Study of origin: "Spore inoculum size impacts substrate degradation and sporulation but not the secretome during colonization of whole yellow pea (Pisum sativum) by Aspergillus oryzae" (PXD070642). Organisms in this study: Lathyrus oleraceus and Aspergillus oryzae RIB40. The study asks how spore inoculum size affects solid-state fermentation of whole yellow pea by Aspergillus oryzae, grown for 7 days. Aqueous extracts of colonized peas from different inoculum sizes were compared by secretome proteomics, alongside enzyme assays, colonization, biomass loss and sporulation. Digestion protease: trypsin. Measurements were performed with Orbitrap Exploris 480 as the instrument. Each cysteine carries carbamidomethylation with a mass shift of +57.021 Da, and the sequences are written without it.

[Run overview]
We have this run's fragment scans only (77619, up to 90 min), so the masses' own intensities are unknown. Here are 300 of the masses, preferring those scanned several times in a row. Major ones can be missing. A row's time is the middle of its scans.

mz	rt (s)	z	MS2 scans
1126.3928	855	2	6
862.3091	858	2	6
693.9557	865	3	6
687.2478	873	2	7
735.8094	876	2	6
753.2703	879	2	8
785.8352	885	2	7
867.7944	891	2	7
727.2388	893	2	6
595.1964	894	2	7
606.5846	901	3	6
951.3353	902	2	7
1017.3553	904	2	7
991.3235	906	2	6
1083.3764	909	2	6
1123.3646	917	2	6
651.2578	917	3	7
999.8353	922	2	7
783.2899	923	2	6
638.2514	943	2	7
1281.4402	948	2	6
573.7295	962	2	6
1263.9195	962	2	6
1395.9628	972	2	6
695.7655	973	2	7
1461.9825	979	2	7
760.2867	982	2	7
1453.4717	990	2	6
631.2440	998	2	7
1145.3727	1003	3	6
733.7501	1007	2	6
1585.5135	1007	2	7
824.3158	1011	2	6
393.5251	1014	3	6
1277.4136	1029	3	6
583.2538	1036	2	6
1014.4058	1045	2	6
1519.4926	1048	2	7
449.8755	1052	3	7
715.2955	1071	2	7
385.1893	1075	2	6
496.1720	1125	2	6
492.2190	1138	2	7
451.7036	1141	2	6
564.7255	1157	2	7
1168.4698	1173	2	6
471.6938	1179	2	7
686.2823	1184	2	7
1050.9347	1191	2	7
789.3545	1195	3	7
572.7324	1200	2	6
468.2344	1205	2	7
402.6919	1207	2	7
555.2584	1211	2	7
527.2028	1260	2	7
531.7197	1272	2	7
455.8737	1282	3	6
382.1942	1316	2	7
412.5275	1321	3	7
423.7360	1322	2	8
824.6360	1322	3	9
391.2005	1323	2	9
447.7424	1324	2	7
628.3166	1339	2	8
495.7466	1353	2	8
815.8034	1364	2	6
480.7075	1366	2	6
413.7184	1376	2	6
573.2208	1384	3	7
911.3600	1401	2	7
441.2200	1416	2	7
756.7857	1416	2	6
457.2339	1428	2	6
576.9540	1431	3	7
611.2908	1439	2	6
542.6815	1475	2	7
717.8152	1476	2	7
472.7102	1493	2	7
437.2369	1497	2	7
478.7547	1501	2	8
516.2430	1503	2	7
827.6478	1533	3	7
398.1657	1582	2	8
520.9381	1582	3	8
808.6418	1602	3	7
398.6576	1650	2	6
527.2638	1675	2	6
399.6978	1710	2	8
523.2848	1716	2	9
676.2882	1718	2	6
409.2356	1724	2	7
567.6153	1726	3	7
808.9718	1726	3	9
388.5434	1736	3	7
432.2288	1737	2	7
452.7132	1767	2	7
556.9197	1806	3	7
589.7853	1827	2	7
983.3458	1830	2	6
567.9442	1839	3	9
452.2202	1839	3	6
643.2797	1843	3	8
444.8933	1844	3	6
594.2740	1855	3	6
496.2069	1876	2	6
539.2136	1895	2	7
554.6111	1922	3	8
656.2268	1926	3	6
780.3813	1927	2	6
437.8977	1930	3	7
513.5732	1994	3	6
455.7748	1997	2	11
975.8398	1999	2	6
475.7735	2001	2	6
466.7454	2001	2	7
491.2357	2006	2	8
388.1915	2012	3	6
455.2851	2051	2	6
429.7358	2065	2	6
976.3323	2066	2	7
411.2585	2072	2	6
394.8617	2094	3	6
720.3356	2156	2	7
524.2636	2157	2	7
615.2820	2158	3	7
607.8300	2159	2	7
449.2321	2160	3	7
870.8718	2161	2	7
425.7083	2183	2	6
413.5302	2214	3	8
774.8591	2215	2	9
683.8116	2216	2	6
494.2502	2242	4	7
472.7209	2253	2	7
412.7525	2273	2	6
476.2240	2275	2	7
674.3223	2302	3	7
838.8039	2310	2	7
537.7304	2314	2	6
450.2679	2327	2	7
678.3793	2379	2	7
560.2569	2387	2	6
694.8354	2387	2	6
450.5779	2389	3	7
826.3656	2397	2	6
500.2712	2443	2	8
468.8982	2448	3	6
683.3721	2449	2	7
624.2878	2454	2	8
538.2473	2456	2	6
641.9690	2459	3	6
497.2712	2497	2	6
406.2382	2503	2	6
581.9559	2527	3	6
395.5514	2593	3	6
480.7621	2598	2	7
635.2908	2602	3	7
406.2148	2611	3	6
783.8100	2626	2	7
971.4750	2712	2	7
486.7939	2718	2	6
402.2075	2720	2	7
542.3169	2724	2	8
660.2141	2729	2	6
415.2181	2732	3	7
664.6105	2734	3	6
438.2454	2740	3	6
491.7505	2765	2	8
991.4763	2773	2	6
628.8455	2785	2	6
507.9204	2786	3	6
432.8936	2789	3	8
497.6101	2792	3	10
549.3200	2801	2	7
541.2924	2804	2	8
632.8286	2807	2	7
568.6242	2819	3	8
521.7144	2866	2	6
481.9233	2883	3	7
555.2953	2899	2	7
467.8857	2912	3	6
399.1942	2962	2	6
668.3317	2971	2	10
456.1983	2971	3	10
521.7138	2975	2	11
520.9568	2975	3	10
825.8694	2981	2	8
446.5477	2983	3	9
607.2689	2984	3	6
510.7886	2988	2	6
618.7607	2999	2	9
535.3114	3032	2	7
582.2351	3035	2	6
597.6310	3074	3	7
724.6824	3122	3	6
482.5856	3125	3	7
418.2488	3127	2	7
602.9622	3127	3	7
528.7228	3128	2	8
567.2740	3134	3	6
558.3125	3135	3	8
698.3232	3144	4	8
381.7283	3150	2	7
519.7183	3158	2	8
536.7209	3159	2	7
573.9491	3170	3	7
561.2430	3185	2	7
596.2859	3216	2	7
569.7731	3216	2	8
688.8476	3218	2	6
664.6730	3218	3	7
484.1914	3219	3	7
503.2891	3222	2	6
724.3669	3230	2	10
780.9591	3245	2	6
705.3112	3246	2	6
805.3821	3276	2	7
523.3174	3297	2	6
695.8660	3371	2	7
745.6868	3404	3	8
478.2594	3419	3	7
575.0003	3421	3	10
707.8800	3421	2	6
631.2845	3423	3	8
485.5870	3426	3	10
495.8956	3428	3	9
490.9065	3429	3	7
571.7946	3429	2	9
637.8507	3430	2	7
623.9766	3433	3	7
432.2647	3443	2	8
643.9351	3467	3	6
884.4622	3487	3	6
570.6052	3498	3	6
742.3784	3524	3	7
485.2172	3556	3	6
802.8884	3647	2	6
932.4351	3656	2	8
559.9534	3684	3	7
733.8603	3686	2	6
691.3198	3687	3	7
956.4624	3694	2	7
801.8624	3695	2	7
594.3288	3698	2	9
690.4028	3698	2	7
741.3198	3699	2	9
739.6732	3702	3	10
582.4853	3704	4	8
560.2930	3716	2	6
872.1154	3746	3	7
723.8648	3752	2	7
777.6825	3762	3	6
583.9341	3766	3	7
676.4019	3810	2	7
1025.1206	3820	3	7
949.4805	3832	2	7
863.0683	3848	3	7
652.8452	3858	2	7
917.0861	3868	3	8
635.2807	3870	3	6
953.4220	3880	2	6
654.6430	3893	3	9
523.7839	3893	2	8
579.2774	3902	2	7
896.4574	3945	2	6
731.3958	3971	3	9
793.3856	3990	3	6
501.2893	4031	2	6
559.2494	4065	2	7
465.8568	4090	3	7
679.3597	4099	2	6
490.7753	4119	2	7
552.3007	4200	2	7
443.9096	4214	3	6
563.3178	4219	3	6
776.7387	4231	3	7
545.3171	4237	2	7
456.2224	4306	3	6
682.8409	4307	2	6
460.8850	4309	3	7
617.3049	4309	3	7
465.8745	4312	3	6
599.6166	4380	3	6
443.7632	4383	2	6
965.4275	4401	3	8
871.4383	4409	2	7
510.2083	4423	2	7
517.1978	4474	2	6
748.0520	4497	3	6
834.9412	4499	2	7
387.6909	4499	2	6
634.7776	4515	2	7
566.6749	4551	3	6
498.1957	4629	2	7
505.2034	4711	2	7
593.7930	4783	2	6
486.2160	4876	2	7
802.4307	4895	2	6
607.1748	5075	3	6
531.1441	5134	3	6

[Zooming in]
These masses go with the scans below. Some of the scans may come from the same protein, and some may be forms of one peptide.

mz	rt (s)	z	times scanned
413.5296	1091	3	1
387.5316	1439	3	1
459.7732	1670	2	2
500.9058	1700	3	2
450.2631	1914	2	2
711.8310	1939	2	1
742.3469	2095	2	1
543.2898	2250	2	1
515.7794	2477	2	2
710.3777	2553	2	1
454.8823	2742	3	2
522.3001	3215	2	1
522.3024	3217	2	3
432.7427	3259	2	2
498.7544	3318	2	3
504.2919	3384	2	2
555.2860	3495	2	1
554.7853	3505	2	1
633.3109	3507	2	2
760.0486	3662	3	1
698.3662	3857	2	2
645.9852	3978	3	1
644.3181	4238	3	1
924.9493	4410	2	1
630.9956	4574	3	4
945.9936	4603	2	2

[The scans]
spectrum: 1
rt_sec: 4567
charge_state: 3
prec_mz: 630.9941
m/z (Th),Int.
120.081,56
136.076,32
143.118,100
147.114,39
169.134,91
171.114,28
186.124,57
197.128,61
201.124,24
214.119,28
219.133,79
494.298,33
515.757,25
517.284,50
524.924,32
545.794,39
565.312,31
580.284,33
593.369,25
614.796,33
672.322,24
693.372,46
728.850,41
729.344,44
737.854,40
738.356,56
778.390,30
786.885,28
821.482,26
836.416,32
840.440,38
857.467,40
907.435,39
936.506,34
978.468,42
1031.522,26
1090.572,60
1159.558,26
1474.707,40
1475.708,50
Proposed peptide: NVGFPVVTVAEDAASSSIK [strong]
Source protein: Aminopeptidase (AO090023000645, Q2UGZ9)
Annotation: 120.081 = imm(F) | 147.114 = y1 | 186.124 = a2 | 214.119 = b2 | 778.390 = y8 | 907.435 = y9 | 978.468 = y10

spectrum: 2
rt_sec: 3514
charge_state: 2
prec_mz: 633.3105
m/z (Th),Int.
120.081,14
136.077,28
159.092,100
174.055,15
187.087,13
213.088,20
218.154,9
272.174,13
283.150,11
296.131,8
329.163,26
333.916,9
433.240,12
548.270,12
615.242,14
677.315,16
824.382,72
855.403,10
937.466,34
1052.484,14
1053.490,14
Proposed peptide: AAWLFEDSQAK [very strong]
Source protein: Aminopeptidase (AO090023000645, Q2UGZ9)
Annotation: 120.081 = imm(F) | 159.092 = imm(W) | 218.154 = y2 | 329.163 = b3 | 433.240 = y4 | 548.270 = y5 | 677.315 = y6 | 824.382 = y7 | 937.466 = y8

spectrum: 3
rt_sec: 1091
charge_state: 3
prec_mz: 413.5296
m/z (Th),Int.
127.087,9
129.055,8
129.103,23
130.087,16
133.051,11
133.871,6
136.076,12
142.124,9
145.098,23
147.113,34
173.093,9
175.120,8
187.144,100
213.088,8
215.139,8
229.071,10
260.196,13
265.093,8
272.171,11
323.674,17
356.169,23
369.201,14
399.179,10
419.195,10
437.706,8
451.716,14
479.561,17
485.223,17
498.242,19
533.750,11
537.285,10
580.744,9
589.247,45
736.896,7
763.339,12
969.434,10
Proposed peptide: ATPDQDIEHGR [very strong]
Source protein: Aminopeptidase (AO090023000645, Q2UGZ9)
Annotation: 145.098 = a2 | 173.093 = b2 | 175.120 = y1 | 356.169 = y9^3 | 369.201 = y3 | 419.195 = y7-NH3^2 | 485.223 = y8^2 | 498.242 = y4 | 533.750 = y9^2 | 969.434 = y8

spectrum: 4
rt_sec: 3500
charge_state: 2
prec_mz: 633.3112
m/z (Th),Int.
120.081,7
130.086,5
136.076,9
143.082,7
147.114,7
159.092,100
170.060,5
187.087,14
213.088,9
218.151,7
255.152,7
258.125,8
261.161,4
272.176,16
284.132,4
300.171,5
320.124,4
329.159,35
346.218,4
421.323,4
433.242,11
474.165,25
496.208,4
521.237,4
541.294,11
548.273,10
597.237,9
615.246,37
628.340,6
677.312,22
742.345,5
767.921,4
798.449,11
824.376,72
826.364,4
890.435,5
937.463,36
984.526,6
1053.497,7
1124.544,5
Same precursor as scan 2 and at about the same time. Recurring here: that scan's b3, y2, y4, y5, y6, y7 and y8.
Proposed peptide: AAWLFEDSQAK [very strong]
Source protein: Aminopeptidase (AO090023000645, Q2UGZ9)
Annotation: 120.081 = imm(F) | 130.086 = y1-NH3 | 143.082 = b2 | 147.114 = y1 | 159.092 = imm(W) | 218.151 = y2 | 258.125 = int. AW | 261.161 = int. LF | 272.176 = int. WL-CO | 300.171 = int. WL | 329.159 = b3 | 433.242 = y4 | 548.273 = y5 | 677.312 = y6 | 824.376 = y7 | 937.463 = y8

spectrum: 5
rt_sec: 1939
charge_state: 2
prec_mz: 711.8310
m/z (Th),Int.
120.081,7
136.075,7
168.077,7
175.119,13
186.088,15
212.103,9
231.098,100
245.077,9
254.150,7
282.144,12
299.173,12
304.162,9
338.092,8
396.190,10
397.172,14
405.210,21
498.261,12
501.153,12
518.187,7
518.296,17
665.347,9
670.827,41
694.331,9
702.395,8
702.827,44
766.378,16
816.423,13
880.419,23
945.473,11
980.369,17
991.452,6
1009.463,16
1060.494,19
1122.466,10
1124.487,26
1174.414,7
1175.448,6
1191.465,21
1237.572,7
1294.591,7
Proposed peptide: QGLDENTM[Oxidation]LTER [very strong]
Source protein: Aminopeptidase (AO090023000645, Q2UGZ9)
Annotation: 168.077 = b2-H2O | 175.119 = y1 | 186.088 = b2 | 231.098 = int. TE | 245.077 = int. DE | 282.144 = b3-NH3 | 299.173 = b3 | 304.162 = y2 | 396.190 = b4-H2O | 397.172 = b4-NH3 | 405.210 = y3 | 518.296 = y4 | 702.827 = p-H2O^2 | 766.378 = y6 | 816.423 = y7-CH4SO | 880.419 = y7 | 991.452 = y8-H2O | 1009.463 = y8 | 1060.494 = y9-CH4SO | 1124.487 = y9 | 1237.572 = y10 | 1294.591 = y11

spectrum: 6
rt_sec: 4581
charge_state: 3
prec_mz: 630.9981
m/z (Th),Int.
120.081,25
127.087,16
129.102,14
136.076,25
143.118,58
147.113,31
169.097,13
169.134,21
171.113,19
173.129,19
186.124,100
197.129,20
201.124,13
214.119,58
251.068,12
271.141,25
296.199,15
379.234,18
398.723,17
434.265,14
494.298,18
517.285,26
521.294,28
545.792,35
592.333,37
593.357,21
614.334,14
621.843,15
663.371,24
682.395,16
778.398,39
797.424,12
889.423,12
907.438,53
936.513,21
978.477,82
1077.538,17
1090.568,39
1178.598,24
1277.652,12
The same precursor as scan 1 and at about the same time. Recurring here: scan 1's b2, y1, y8, y9 and y10.
Proposed peptide: NVGFPVVTVAEDAASSSIK [very strong]
Source protein: Aminopeptidase (AO090023000645, Q2UGZ9)
Annotation: 120.081 = imm(F) | 129.102 = y1-H2O | 143.118 = int. VA-CO | 147.113 = y1 | 169.134 = int. PV-CO | 171.113 = int. VA | 173.129 = int. VT-CO | 186.124 = a2 | 197.129 = int. PV | 201.124 = int. VT | 214.119 = b2 | 271.141 = b3 | 296.199 = int. PVV | 434.265 = y4 | 521.294 = y5 | 592.333 = y6 | 614.334 = b6 | 663.371 = y7 | 778.398 = y8 | 797.424 = b8-NH3 | 889.423 = y9-H2O | 907.438 = y9 | 978.477 = y10 | 1077.538 = y11 | 1178.598 = y12 | 1277.652 = y13

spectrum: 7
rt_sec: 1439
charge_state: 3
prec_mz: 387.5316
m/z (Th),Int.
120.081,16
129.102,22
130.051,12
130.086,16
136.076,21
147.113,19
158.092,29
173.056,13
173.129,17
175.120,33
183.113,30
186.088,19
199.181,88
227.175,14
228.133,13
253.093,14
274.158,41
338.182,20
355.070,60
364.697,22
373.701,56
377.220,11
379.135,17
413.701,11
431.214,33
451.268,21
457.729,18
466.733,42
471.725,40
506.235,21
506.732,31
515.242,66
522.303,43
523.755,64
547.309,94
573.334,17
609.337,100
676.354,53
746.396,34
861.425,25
Proposed peptide: LNADHSAIYR via the M+1 peak [very strong]
Source protein: Aminopeptidase (AO090023000645, Q2UGZ9)
Annotation: 136.076 = imm(Y) | 158.092 = y1-NH3 | 175.120 = y1 | 186.088 = int. NA | 228.133 = b2 | 253.093 = int. DH | 338.182 = y2 | 364.697 = y6-H2O^2 | 373.701 = y6^2 | 431.214 = y7^2 | 451.268 = y3 | 457.729 = y8-H2O^2 | 466.733 = y8^2 | 515.242 = y9-NH3^2 | 522.303 = y4 | 523.755 = y9^2 | 609.337 = y5 | 746.396 = y6 | 861.425 = y7

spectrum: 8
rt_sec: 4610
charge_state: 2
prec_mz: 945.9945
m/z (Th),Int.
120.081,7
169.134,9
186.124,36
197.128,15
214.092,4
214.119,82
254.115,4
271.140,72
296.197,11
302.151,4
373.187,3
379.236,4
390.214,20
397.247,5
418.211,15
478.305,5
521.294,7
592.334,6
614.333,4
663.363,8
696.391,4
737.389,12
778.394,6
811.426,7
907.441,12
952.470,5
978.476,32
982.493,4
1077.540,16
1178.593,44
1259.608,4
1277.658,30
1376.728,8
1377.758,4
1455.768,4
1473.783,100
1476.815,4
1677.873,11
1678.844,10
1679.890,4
Same neutral mass as scan 6, at another charge and at about the same time. The peaks in common include scan 6's y6, y7, y8, y9, y10, y11, y12 and y13.
Proposed peptide: NVGFPVVTVAEDAASSSIK [very strong]
Source protein: Aminopeptidase (AO090023000645, Q2UGZ9)
Annotation: 120.081 = imm(F) | 169.134 = int. PV-CO | 186.124 = a2 | 197.128 = int. PV | 214.119 = b2 | 254.115 = b3-NH3 | 271.140 = b3 | 296.197 = int. PVV | 302.151 = int. GFP | 390.214 = a4 | 397.247 = int. PVVT | 418.211 = b4 | 521.294 = y5 | 592.334 = y6 | 614.333 = b6 | 663.363 = y7 | 737.389 = y15^2 | 778.394 = y8 | 907.441 = y9 | 978.476 = y10 | 1077.540 = y11 | 1178.593 = y12 | 1277.658 = y13 | 1376.728 = y14 | 1455.768 = y15-H2O | 1473.783 = y15 | 1677.873 = y17

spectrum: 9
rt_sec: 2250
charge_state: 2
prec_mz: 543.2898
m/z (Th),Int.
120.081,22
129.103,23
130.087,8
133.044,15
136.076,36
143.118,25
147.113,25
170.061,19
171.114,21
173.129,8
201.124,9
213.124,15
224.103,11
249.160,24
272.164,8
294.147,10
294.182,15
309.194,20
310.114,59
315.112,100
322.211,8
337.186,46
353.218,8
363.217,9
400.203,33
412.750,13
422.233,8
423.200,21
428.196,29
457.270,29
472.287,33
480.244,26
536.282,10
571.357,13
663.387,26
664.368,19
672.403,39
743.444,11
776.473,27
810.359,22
Proposed peptide: DGHILQQFK [very strong]
Source protein: Aminopeptidase (AO090023000645, Q2UGZ9)
Annotation: 120.081 = imm(F) | 129.103 = y1-H2O | 130.087 = y1-NH3 | 147.113 = y1 | 294.182 = y2 | 310.114 = b3 | 422.233 = y3 | 423.200 = b4 | 457.270 = y7^2 | 536.282 = b5 | 663.387 = y5 | 776.473 = y6

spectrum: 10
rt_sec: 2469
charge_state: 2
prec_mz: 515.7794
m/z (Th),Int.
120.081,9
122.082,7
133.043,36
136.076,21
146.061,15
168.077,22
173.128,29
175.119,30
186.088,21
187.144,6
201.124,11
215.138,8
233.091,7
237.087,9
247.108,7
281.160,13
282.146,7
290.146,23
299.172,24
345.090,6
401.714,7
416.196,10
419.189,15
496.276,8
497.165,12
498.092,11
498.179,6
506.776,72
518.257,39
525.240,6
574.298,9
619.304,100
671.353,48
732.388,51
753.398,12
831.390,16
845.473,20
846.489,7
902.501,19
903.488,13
Proposed peptide: QGLLTVEDR [very strong]
Source protein: Aminopeptidase (AO090023000645, Q2UGZ9)
Annotation: 168.077 = b2-H2O | 173.128 = int. TV-CO | 175.119 = y1 | 186.088 = b2 | 187.144 = int. LT-CO | 201.124 = int. TV | 215.138 = int. LT | 281.160 = b3-H2O | 282.146 = b3-NH3 | 290.146 = y2 | 299.172 = b3 | 419.189 = y3 | 496.276 = b5-NH3 | 506.776 = p-H2O^2 | 518.257 = y4 | 619.304 = y5 | 732.388 = y6 | 845.473 = y7 | 902.501 = y8

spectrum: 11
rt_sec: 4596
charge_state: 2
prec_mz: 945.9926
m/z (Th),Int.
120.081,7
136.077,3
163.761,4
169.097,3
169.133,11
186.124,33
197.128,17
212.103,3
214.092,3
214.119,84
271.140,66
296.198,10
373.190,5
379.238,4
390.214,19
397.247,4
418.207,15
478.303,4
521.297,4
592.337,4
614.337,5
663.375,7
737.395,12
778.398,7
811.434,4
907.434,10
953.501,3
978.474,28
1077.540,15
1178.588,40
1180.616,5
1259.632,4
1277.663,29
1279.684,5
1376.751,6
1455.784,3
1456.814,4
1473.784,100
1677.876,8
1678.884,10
The same neutral mass as scan 6, at another charge and at about the same time. Shared peaks include that scan's y6, y7, y8, y9, y10, y11, y12 and y13.
Proposed peptide: NVGFPVVTVAEDAASSSIK [very strong]
Source protein: Aminopeptidase (AO090023000645, Q2UGZ9)
Annotation: 120.081 = imm(F) | 169.133 = int. PV-CO | 186.124 = a2 | 197.128 = int. PV | 214.119 = b2 | 271.140 = b3 | 296.198 = int. PVV | 390.214 = a4 | 397.247 = int. PVVT | 418.207 = b4 | 521.297 = y5 | 592.337 = y6 | 614.337 = b6 | 663.375 = y7 | 737.395 = y15^2 | 778.398 = y8 | 907.434 = y9 | 978.474 = y10 | 1077.540 = y11 | 1178.588 = y12 | 1259.632 = y13-H2O | 1277.663 = y13 | 1376.751 = y14 | 1455.784 = y15-H2O | 1473.784 = y15 | 1677.876 = y17 | 1678.884 = y17 iso1

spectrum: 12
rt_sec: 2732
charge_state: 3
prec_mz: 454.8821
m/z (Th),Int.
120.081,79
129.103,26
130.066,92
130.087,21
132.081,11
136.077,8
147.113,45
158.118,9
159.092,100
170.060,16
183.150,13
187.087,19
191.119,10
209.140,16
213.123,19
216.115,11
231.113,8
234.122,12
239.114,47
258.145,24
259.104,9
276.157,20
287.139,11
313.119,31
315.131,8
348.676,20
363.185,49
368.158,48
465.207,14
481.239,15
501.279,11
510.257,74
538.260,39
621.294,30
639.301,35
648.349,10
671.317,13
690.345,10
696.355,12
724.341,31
Proposed peptide: THEIGWEFSEK [very strong]
Source protein: Aminopeptidase (AO090023000645, Q2UGZ9)
Annotation: 120.081 = imm(F) | 129.103 = y1-H2O | 130.066 = y2-NH3^2 | 130.087 = y1-NH3 | 147.113 = y1 | 159.092 = imm(W) | 239.114 = b2 | 258.145 = y2-H2O | 276.157 = y2 | 363.185 = y3 | 368.158 = b3 | 481.239 = b4 | 510.257 = y4 | 538.260 = b5 | 621.294 = y5-H2O | 639.301 = y5 | 724.341 = b6

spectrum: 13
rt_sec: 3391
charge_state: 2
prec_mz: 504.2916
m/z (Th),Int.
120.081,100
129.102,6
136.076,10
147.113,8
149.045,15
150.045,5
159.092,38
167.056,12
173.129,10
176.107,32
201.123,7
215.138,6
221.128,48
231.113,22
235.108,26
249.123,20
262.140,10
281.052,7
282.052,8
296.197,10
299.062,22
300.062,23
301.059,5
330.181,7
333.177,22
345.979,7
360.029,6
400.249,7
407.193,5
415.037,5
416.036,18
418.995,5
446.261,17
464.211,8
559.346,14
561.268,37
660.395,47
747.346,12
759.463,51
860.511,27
Proposed peptide: FTVTLIADK [very strong]
Source protein: Aminopeptidase (AO090023000645, Q2UGZ9)
Annotation: 120.081 = imm(F) | 129.102 = y1-H2O | 147.113 = y1 | 173.129 = int. TV-CO | 201.123 = int. TV | 215.138 = int. TL | 221.128 = a2 | 231.113 = b2-H2O | 249.123 = b2 | 262.140 = y2 | 330.181 = b3-H2O | 333.177 = y3 | 446.261 = y4 | 559.346 = y5 | 660.395 = y6 | 759.463 = y7 | 860.511 = y8

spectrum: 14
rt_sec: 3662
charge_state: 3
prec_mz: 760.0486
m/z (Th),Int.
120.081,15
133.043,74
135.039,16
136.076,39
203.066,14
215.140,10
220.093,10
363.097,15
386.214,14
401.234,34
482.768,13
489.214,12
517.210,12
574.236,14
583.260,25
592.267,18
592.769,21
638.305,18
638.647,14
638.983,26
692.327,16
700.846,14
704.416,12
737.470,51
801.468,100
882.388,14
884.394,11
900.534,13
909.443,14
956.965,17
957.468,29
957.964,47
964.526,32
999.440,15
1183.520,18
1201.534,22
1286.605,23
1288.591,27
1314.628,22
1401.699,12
Proposed peptide: TGDVRPEEDTTLYPVM[Oxidation]LGLR [strong]
Source protein: Aminopeptidase (AO090023000645, Q2UGZ9)
Annotation: 136.076 = imm(Y) | 401.234 = y7^2 | 482.768 = y8^2 | 592.267 = b11-H2O^2 | 592.769 = b11-H2O^2 iso1 | 704.416 = y6 | 737.470 = y7-CH4SO | 801.468 = y7 | 884.394 = b8 | 900.534 = y8-CH4SO | 964.526 = y8 | 999.440 = b9 | 1183.520 = b11-H2O | 1201.534 = b11 | 1314.628 = b12

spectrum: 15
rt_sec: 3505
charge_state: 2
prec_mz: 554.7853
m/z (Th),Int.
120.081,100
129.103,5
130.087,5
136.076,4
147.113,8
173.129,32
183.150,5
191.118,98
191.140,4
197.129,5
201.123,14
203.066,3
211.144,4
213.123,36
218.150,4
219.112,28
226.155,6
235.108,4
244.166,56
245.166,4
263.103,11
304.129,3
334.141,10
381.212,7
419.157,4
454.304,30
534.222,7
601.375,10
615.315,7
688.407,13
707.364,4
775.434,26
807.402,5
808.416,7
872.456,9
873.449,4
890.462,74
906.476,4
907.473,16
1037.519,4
Proposed peptide: AFDSSFPLPK [very strong]
Source protein: Aminopeptidase (AO090023000645, Q2UGZ9)
Annotation: 120.081 = imm(F) | 129.103 = y1-H2O | 130.087 = y1-NH3 | 147.113 = y1 | 183.150 = int. PL-CO | 191.118 = a2 | 203.066 = int. DS | 211.144 = int. PL | 219.112 = b2 | 226.155 = y2-H2O | 235.108 = int. SF | 244.166 = y2 | 263.103 = int. FD | 334.141 = b3 | 454.304 = y4 | 601.375 = y5 | 688.407 = y6 | 775.434 = y7 | 872.456 = y8-H2O | 890.462 = y8 | 1037.519 = y9

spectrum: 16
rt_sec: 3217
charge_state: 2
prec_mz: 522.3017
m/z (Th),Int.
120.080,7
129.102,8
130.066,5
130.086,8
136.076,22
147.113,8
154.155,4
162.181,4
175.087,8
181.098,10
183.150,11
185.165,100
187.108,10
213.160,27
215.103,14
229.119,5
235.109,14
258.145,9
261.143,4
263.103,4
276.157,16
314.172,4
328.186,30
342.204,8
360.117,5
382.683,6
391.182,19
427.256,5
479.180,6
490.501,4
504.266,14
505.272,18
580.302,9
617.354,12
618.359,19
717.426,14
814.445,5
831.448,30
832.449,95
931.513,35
Proposed peptide: IVDVLLDEK [very strong]
Source protein: Aminopeptidase (AO090023000645, Q2UGZ9)
Annotation: 129.102 = y1-H2O | 130.086 = y1-NH3 | 147.113 = y1 | 185.165 = a2 | 187.108 = int. VD-CO | 213.160 = b2 | 215.103 = int. VD | 229.119 = int. LD | 258.145 = y2-H2O | 276.157 = y2 | 314.172 = int. VDV | 328.186 = b3 | 342.204 = int. LLD | 391.182 = y3 | 427.256 = b4 | 504.266 = y4 | 617.354 = y5 | 831.448 = y7

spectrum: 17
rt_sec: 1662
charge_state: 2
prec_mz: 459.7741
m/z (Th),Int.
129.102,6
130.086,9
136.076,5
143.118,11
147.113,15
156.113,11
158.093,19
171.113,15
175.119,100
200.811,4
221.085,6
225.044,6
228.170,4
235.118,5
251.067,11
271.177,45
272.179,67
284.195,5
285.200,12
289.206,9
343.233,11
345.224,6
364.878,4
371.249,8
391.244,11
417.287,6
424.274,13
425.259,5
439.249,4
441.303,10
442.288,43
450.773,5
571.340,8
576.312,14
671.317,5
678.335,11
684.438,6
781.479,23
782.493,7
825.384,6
Proposed peptide: HPIEVPVK [very strong]
Source protein: Aminopeptidase (AO090023000645, Q2UGZ9)
Annotation: 129.102 = y1-H2O | 130.086 = y1-NH3 | 147.113 = y1 | 228.170 = y2-H2O | 235.118 = b2 | 343.233 = y3 | 391.244 = y7^2 | 450.773 = p-H2O^2 | 571.340 = y5 | 576.312 = b5 | 781.479 = y7

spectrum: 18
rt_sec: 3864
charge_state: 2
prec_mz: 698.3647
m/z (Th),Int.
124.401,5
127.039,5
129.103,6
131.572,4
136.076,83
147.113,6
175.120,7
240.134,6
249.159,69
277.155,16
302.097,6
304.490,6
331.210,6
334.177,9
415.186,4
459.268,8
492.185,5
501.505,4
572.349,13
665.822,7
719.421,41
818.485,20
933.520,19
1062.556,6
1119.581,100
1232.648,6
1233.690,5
Proposed peptide: YLGEDVFIQGVR [very strong]
Source protein: Aminopeptidase (AO090023000645, Q2UGZ9)
Annotation: 136.076 = imm(Y) | 175.120 = y1 | 249.159 = a2 | 277.155 = b2 | 302.097 = int. GED | 331.210 = y3 | 334.177 = b3 | 415.186 = int. LGED | 459.268 = y4 | 572.349 = y5 | 719.421 = y6 | 818.485 = y7 | 933.520 = y8 | 1062.556 = y9 | 1119.581 = y10

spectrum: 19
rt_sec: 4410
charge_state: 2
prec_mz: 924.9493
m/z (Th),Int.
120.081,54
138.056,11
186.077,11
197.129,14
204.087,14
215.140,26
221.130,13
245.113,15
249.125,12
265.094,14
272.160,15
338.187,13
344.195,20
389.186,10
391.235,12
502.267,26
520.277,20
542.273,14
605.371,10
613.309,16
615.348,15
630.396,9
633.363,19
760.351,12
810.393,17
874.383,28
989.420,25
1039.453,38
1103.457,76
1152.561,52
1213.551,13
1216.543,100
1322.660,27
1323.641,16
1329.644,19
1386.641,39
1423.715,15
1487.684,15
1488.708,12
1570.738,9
Proposed peptide: LTFTGILNDNM[Oxidation]AGFYR [very strong]
Source protein: Aminopeptidase (AO090023000645, Q2UGZ9)
Annotation: 120.081 = imm(F) | 197.129 = b2-H2O | 215.140 = b2 | 221.130 = int. TF-CO | 249.125 = int. TF | 272.160 = int. TGI | 338.187 = y2 | 344.195 = b3-H2O | 502.267 = b5-H2O | 520.277 = b5 | 542.273 = y4 | 605.371 = a6 | 613.309 = y5 | 615.348 = b6-H2O | 633.363 = b6 | 760.351 = y6 | 810.393 = y7-CH4SO | 874.383 = y7 | 989.420 = y8 | 1103.457 = y9 | 1216.543 = y10 | 1329.644 = y11 | 1386.641 = y12 | 1487.684 = y13

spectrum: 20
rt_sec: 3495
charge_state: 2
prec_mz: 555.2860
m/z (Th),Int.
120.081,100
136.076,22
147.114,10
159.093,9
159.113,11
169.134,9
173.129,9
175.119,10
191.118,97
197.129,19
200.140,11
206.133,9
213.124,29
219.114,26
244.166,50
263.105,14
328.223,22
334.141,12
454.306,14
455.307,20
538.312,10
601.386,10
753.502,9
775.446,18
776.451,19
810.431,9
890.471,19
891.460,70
Proposed peptide: AFDSSFPLPK via the M+1 peak [very strong]
Source protein: Aminopeptidase (AO090023000645, Q2UGZ9)
Annotation: 120.081 = imm(F) | 147.114 = y1 | 191.118 = a2 | 219.114 = b2 | 244.166 = y2 | 263.105 = int. FD | 334.141 = b3 | 454.306 = y4 | 601.386 = y5 | 775.446 = y7 | 776.451 = y7 iso1 | 890.471 = y8

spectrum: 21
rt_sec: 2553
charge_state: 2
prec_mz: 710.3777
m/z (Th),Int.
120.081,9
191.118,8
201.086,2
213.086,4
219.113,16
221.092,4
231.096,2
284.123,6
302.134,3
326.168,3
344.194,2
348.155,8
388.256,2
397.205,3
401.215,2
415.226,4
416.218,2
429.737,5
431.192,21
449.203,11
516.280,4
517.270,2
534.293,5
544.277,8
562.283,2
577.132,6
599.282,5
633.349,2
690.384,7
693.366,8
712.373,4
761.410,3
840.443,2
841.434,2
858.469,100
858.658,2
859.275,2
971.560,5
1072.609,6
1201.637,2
Proposed peptide: FAETIPAGSSAQLK [very strong]
Source protein: Aminopeptidase (AO090023000645, Q2UGZ9)
Annotation: 120.081 = imm(F) | 191.118 = a2 | 201.086 = int. AE | 213.086 = int. ET-H2O | 219.113 = b2 | 231.096 = int. ET | 284.123 = int. AET-H2O | 302.134 = int. AET | 348.155 = b3 | 388.256 = y3 | 429.737 = y9^2 | 431.192 = b4-H2O | 449.203 = b4 | 534.293 = a5 | 544.277 = b5-H2O | 562.283 = b5 | 633.349 = y6 | 690.384 = y7 | 712.373 = b7-H2O | 761.410 = y8 | 840.443 = y9-H2O | 841.434 = y9-NH3 | 858.469 = y9 | 971.560 = y10 | 1072.609 = y11 | 1201.637 = y12

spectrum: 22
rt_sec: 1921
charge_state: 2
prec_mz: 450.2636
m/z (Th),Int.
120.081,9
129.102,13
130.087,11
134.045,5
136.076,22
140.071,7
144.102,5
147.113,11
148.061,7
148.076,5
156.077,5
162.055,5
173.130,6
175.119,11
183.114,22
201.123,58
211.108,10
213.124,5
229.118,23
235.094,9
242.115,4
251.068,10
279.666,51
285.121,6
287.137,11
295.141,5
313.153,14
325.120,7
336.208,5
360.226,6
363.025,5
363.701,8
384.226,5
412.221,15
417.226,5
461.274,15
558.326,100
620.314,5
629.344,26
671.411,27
Proposed peptide: EVLPTNVK [very strong]
Source protein: Aminopeptidase (AO090023000645, Q2UGZ9)
Annotation: 129.102 = y1-H2O | 130.087 = y1-NH3 | 147.113 = y1 | 201.123 = a2 | 211.108 = b2-H2O | 229.118 = b2 | 279.666 = y5^2 | 295.141 = int. PTN-H2O | 313.153 = int. PTN | 336.208 = y6^2 | 360.226 = y3 | 412.221 = int. PTNV | 461.274 = y4 | 558.326 = y5 | 671.411 = y6

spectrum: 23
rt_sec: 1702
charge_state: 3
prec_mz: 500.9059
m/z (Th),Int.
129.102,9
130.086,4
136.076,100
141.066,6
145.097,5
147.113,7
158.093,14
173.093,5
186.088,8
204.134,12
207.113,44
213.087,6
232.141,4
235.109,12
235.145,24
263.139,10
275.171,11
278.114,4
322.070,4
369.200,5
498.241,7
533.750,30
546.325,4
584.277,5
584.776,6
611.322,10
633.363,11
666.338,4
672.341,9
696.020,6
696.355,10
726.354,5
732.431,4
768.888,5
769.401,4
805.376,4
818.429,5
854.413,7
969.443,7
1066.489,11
Against scan 3, the neutral mass is about 262.13 Da heavier. Recurring here: that scan's y3, y4, y8 and y9^2.
Proposed peptide: VYATPDQDIEHGR [very strong]
Source protein: Aminopeptidase (AO090023000645, Q2UGZ9)
Annotation: 136.076 = imm(Y) | 145.097 = int. AT-CO | 158.093 = y1-NH3 | 173.093 = int. AT | 207.113 = int. YA-CO | 213.087 = int. PD | 232.141 = y2 | 235.109 = int. YA | 235.145 = a2 | 263.139 = b2 | 369.200 = y3 | 498.241 = y4 | 533.750 = y9^2 | 584.277 = y10^2 | 584.776 = y10^2 iso1 | 611.322 = y5 | 726.354 = y6 | 854.413 = y7 | 969.443 = y8 | 1066.489 = y9

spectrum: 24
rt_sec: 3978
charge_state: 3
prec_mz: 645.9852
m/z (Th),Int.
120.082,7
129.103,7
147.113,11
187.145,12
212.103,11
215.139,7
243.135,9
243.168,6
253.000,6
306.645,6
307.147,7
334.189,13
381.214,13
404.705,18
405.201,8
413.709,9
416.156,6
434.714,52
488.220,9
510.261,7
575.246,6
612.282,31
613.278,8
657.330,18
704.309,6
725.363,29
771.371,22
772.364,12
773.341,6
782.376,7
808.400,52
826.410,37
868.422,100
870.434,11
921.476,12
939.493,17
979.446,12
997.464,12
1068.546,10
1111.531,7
Proposed peptide: PVHYDLTLEPNFESFK [very strong]
Source protein: Aminopeptidase (AO090023000645, Q2UGZ9)
Annotation: 120.082 = imm(F) | 129.103 = y1-H2O | 147.113 = y1 | 187.145 = int. LT-CO | 212.103 = int. PN | 215.139 = int. LT | 243.135 = int. LE | 306.645 = b5^2 | 334.189 = b3 | 381.214 = y3 | 404.705 = b7-H2O^2 | 413.709 = b7^2 | 416.156 = int. HYD | 434.714 = y7^2 | 488.220 = int. EPNF | 510.261 = y4 | 575.246 = int. PNFES | 612.282 = b5 | 657.330 = y5 | 725.363 = b6 | 771.371 = y6 | 808.400 = b7-H2O | 826.410 = b7 | 868.422 = y7 | 870.434 = y14^2 | 921.476 = b8-H2O | 939.493 = b8 | 979.446 = y8-H2O | 997.464 = y8 | 1068.546 = b9

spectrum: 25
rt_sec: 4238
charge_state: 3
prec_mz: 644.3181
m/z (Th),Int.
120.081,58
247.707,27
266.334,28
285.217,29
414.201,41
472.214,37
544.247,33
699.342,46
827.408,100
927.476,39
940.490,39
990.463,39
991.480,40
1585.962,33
Proposed peptide: RADEINQIFDAISYM[Oxidation]K via the M+1 peak [strong]
Source protein: Aminopeptidase (AO090023000645, Q2UGZ9)
Annotation: 120.081 = imm(F) | 414.201 = b7^2 | 472.214 = b4 | 544.247 = y4 | 699.342 = b6 | 827.408 = b7 | 940.490 = b8 | 990.463 = y8

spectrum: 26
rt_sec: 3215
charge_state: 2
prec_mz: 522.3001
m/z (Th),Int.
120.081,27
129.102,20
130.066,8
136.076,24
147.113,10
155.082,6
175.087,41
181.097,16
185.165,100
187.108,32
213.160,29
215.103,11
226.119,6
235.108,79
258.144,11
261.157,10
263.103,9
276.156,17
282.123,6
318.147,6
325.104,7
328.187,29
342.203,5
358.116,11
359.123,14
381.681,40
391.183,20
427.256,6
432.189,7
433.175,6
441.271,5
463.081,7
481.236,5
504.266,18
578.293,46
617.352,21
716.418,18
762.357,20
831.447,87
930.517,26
The same precursor as scan 16 and at about the same time. Recurring here: that scan's b3, b4, y1, y2, y3, y4, y5 and y7.
Proposed peptide: IVDVLLDEK [very strong]
Source protein: Aminopeptidase (AO090023000645, Q2UGZ9)
Annotation: 129.102 = y1-H2O | 147.113 = y1 | 185.165 = a2 | 187.108 = int. VD-CO | 213.160 = b2 | 215.103 = int. VD | 258.144 = y2-H2O | 276.156 = y2 | 328.187 = b3 | 342.203 = int. LLD | 391.183 = y3 | 427.256 = b4 | 441.271 = int. DVLL | 504.266 = y4 | 617.352 = y5 | 716.418 = y6 | 831.447 = y7 | 930.517 = y8

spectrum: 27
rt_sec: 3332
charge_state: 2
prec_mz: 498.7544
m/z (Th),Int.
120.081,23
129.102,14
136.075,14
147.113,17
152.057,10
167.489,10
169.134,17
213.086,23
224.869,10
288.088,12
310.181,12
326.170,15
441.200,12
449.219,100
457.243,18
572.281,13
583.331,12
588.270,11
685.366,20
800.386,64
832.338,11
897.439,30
Proposed peptide: VPDLDFYK [very strong]
Source protein: Aminopeptidase (AO090023000645, Q2UGZ9)
Annotation: 120.081 = imm(F) | 129.102 = y1-H2O | 136.075 = imm(Y) | 147.113 = y1 | 169.134 = a2 | 213.086 = int. PD | 310.181 = y2 | 326.170 = int. PDL | 441.200 = int. PDLD | 449.219 = y7^2 | 457.243 = y3 | 572.281 = y4 | 588.270 = int. PDLDF | 685.366 = y5 | 800.386 = y6 | 897.439 = y7

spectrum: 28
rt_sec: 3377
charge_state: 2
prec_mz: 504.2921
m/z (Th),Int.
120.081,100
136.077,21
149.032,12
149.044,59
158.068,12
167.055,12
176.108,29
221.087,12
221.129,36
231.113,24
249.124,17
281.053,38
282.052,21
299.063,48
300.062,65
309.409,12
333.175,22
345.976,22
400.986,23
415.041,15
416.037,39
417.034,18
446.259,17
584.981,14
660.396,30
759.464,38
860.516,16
Same precursor as scan 13 and at about the same time. Shared peaks include that scan's b2, y3, y4, y6, y7 and y8.
Proposed peptide: FTVTLIADK [very strong]
Source protein: Aminopeptidase (AO090023000645, Q2UGZ9)
Annotation: 120.081 = imm(F) | 221.129 = a2 | 231.113 = b2-H2O | 249.124 = b2 | 333.175 = y3 | 446.259 = y4 | 660.396 = y6 | 759.464 = y7 | 860.516 = y8

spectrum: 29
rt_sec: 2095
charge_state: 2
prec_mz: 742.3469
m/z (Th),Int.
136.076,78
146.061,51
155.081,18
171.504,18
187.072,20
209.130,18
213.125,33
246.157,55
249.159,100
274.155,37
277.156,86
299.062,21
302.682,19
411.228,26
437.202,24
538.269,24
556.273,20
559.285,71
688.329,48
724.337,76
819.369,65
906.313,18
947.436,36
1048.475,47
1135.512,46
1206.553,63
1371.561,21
Proposed peptide: YLASTQMEPTDAR via the M+1 peak [very strong]
Source protein: Aminopeptidase (AO090023000645, Q2UGZ9)
Annotation: 136.076 = imm(Y) | 187.072 = int. DA | 246.157 = y2 | 249.159 = a2 | 277.156 = b2 | 559.285 = y5 | 688.329 = y6 | 819.369 = y7 | 947.436 = y8 | 1048.475 = y9 | 1135.512 = y10 | 1206.553 = y11

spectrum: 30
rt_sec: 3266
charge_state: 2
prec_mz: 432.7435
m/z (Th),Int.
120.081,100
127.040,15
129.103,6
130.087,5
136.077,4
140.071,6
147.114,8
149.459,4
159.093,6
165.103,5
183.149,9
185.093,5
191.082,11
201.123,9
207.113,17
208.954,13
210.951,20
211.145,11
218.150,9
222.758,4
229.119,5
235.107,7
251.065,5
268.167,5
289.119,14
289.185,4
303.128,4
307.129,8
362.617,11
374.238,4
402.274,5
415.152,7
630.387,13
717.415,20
Proposed peptide: FSLDLAAK [very strong]
Source protein: Aminopeptidase (AO090023000645, Q2UGZ9)
Annotation: 120.081 = imm(F) | 129.103 = y1-H2O | 130.087 = y1-NH3 | 147.114 = y1 | 201.123 = y2-NH3 | 207.113 = a2 | 218.150 = y2 | 229.119 = int. LD | 235.107 = b2 | 289.185 = y3 | 402.274 = y4 | 630.387 = y6 | 717.415 = y7

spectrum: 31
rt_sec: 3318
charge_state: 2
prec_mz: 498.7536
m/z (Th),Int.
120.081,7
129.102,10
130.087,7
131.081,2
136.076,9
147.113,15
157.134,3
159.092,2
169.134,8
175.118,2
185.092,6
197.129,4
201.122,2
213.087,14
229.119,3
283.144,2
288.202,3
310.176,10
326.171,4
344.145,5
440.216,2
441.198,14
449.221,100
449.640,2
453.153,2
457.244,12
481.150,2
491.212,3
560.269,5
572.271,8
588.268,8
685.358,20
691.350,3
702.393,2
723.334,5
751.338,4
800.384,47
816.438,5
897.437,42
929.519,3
The same precursor as scan 27 and at about the same time. Shared peaks include scan 27's y1, y2, y3, y4, y5, y6, y7 and y7^2.
Proposed peptide: VPDLDFYK [very strong]
Source protein: Aminopeptidase (AO090023000645, Q2UGZ9)
Annotation: 120.081 = imm(F) | 129.102 = y1-H2O | 130.087 = y1-NH3 | 136.076 = imm(Y) | 147.113 = y1 | 169.134 = a2 | 185.092 = int. PD-CO | 197.129 = b2 | 201.122 = int. DL-CO | 213.087 = int. PD | 229.119 = int. DL | 310.176 = y2 | 326.171 = int. PDL | 344.145 = int. DLD | 440.216 = y3-NH3 | 441.198 = int. PDLD | 449.221 = y7^2 | 457.244 = y3 | 491.212 = int. DLDF | 572.271 = y4 | 588.268 = int. PDLDF | 685.358 = y5 | 800.384 = y6 | 897.437 = y7

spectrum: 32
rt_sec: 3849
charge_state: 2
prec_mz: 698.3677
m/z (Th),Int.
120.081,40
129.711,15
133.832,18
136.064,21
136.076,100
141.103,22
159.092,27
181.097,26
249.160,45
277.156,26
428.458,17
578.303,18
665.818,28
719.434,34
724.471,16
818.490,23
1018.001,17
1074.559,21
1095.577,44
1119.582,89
The same precursor as scan 18 and at about the same time. The peaks in common include that scan's b2, y6, y7 and y10.
Proposed peptide: YLGEDVFIQGVR [weak]
Source protein: Aminopeptidase (AO090023000645, Q2UGZ9), if the peptide is right
Annotation: 120.081 = imm(F) | 136.076 = imm(Y) | 249.160 = a2 | 277.156 = b2 | 719.434 = y6 | 818.490 = y7 | 1119.582 = y10

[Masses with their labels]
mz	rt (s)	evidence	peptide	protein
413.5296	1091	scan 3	ATPDQDIEHGR	Aminopeptidase (Q2UGZ9)
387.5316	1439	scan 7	LNADHSAIYR via the M+1 peak	Aminopeptidase (Q2UGZ9)
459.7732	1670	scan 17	HPIEVPVK	Aminopeptidase (Q2UGZ9)
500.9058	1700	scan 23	VYATPDQDIEHGR	Aminopeptidase (Q2UGZ9)
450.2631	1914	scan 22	EVLPTNVK	Aminopeptidase (Q2UGZ9)
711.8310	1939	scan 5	QGLDENTM[Oxidation]LTER	Aminopeptidase (Q2UGZ9)
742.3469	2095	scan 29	YLASTQMEPTDAR via the M+1 peak	Aminopeptidase (Q2UGZ9)
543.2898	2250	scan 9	DGHILQQFK	Aminopeptidase (Q2UGZ9)
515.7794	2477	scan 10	QGLLTVEDR	Aminopeptidase (Q2UGZ9)
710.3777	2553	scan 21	FAETIPAGSSAQLK	Aminopeptidase (Q2UGZ9)
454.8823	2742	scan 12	THEIGWEFSEK	Aminopeptidase (Q2UGZ9)
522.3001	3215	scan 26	IVDVLLDEK	Aminopeptidase (Q2UGZ9)
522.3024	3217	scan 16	IVDVLLDEK	Aminopeptidase (Q2UGZ9)
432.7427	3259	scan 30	FSLDLAAK	Aminopeptidase (Q2UGZ9)
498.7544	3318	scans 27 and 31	VPDLDFYK	Aminopeptidase (Q2UGZ9)
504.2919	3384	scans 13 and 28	FTVTLIADK	Aminopeptidase (Q2UGZ9)
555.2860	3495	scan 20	AFDSSFPLPK via the M+1 peak	Aminopeptidase (Q2UGZ9)
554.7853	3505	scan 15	AFDSSFPLPK	Aminopeptidase (Q2UGZ9)
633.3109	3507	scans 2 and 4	AAWLFEDSQAK	Aminopeptidase (Q2UGZ9)
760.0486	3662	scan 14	TGDVRPEEDTTLYPVM[Oxidation]LGLR	Aminopeptidase (Q2UGZ9)
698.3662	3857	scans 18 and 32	YLGEDVFIQGVR	Aminopeptidase (Q2UGZ9)
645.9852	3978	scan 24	PVHYDLTLEPNFESFK	Aminopeptidase (Q2UGZ9)
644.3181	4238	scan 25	RADEINQIFDAISYM[Oxidation]K via the M+1 peak	Aminopeptidase (Q2UGZ9)
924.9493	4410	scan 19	LTFTGILNDNM[Oxidation]AGFYR	Aminopeptidase (Q2UGZ9)
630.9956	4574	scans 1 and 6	NVGFPVVTVAEDAASSSIK	Aminopeptidase (Q2UGZ9)
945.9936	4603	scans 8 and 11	NVGFPVVTVAEDAASSSIK	Aminopeptidase (Q2UGZ9)

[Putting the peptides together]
- Scans 1, 2, 3, 4, 5, 6, 7, 8, 9, 10, 11, 12, 13, 14, 15, 16, 17, 18, 19, 20, 21, 22, 23, 24, 25, 26, 27, 28, 29, 30 and 31: 23 peptides of Aminopeptidase (AO090023000645, Q2UGZ9). These scans cover residues 19-42, 100-129, 141-153, 168-176, 233-253, 261-270, 294-302, 383-406, 417-428, 466-484, 493-512, 515-526, 532-549, 566-574, 623-633 and 648-667 of its 882 residues. Scan 32 may belong here too.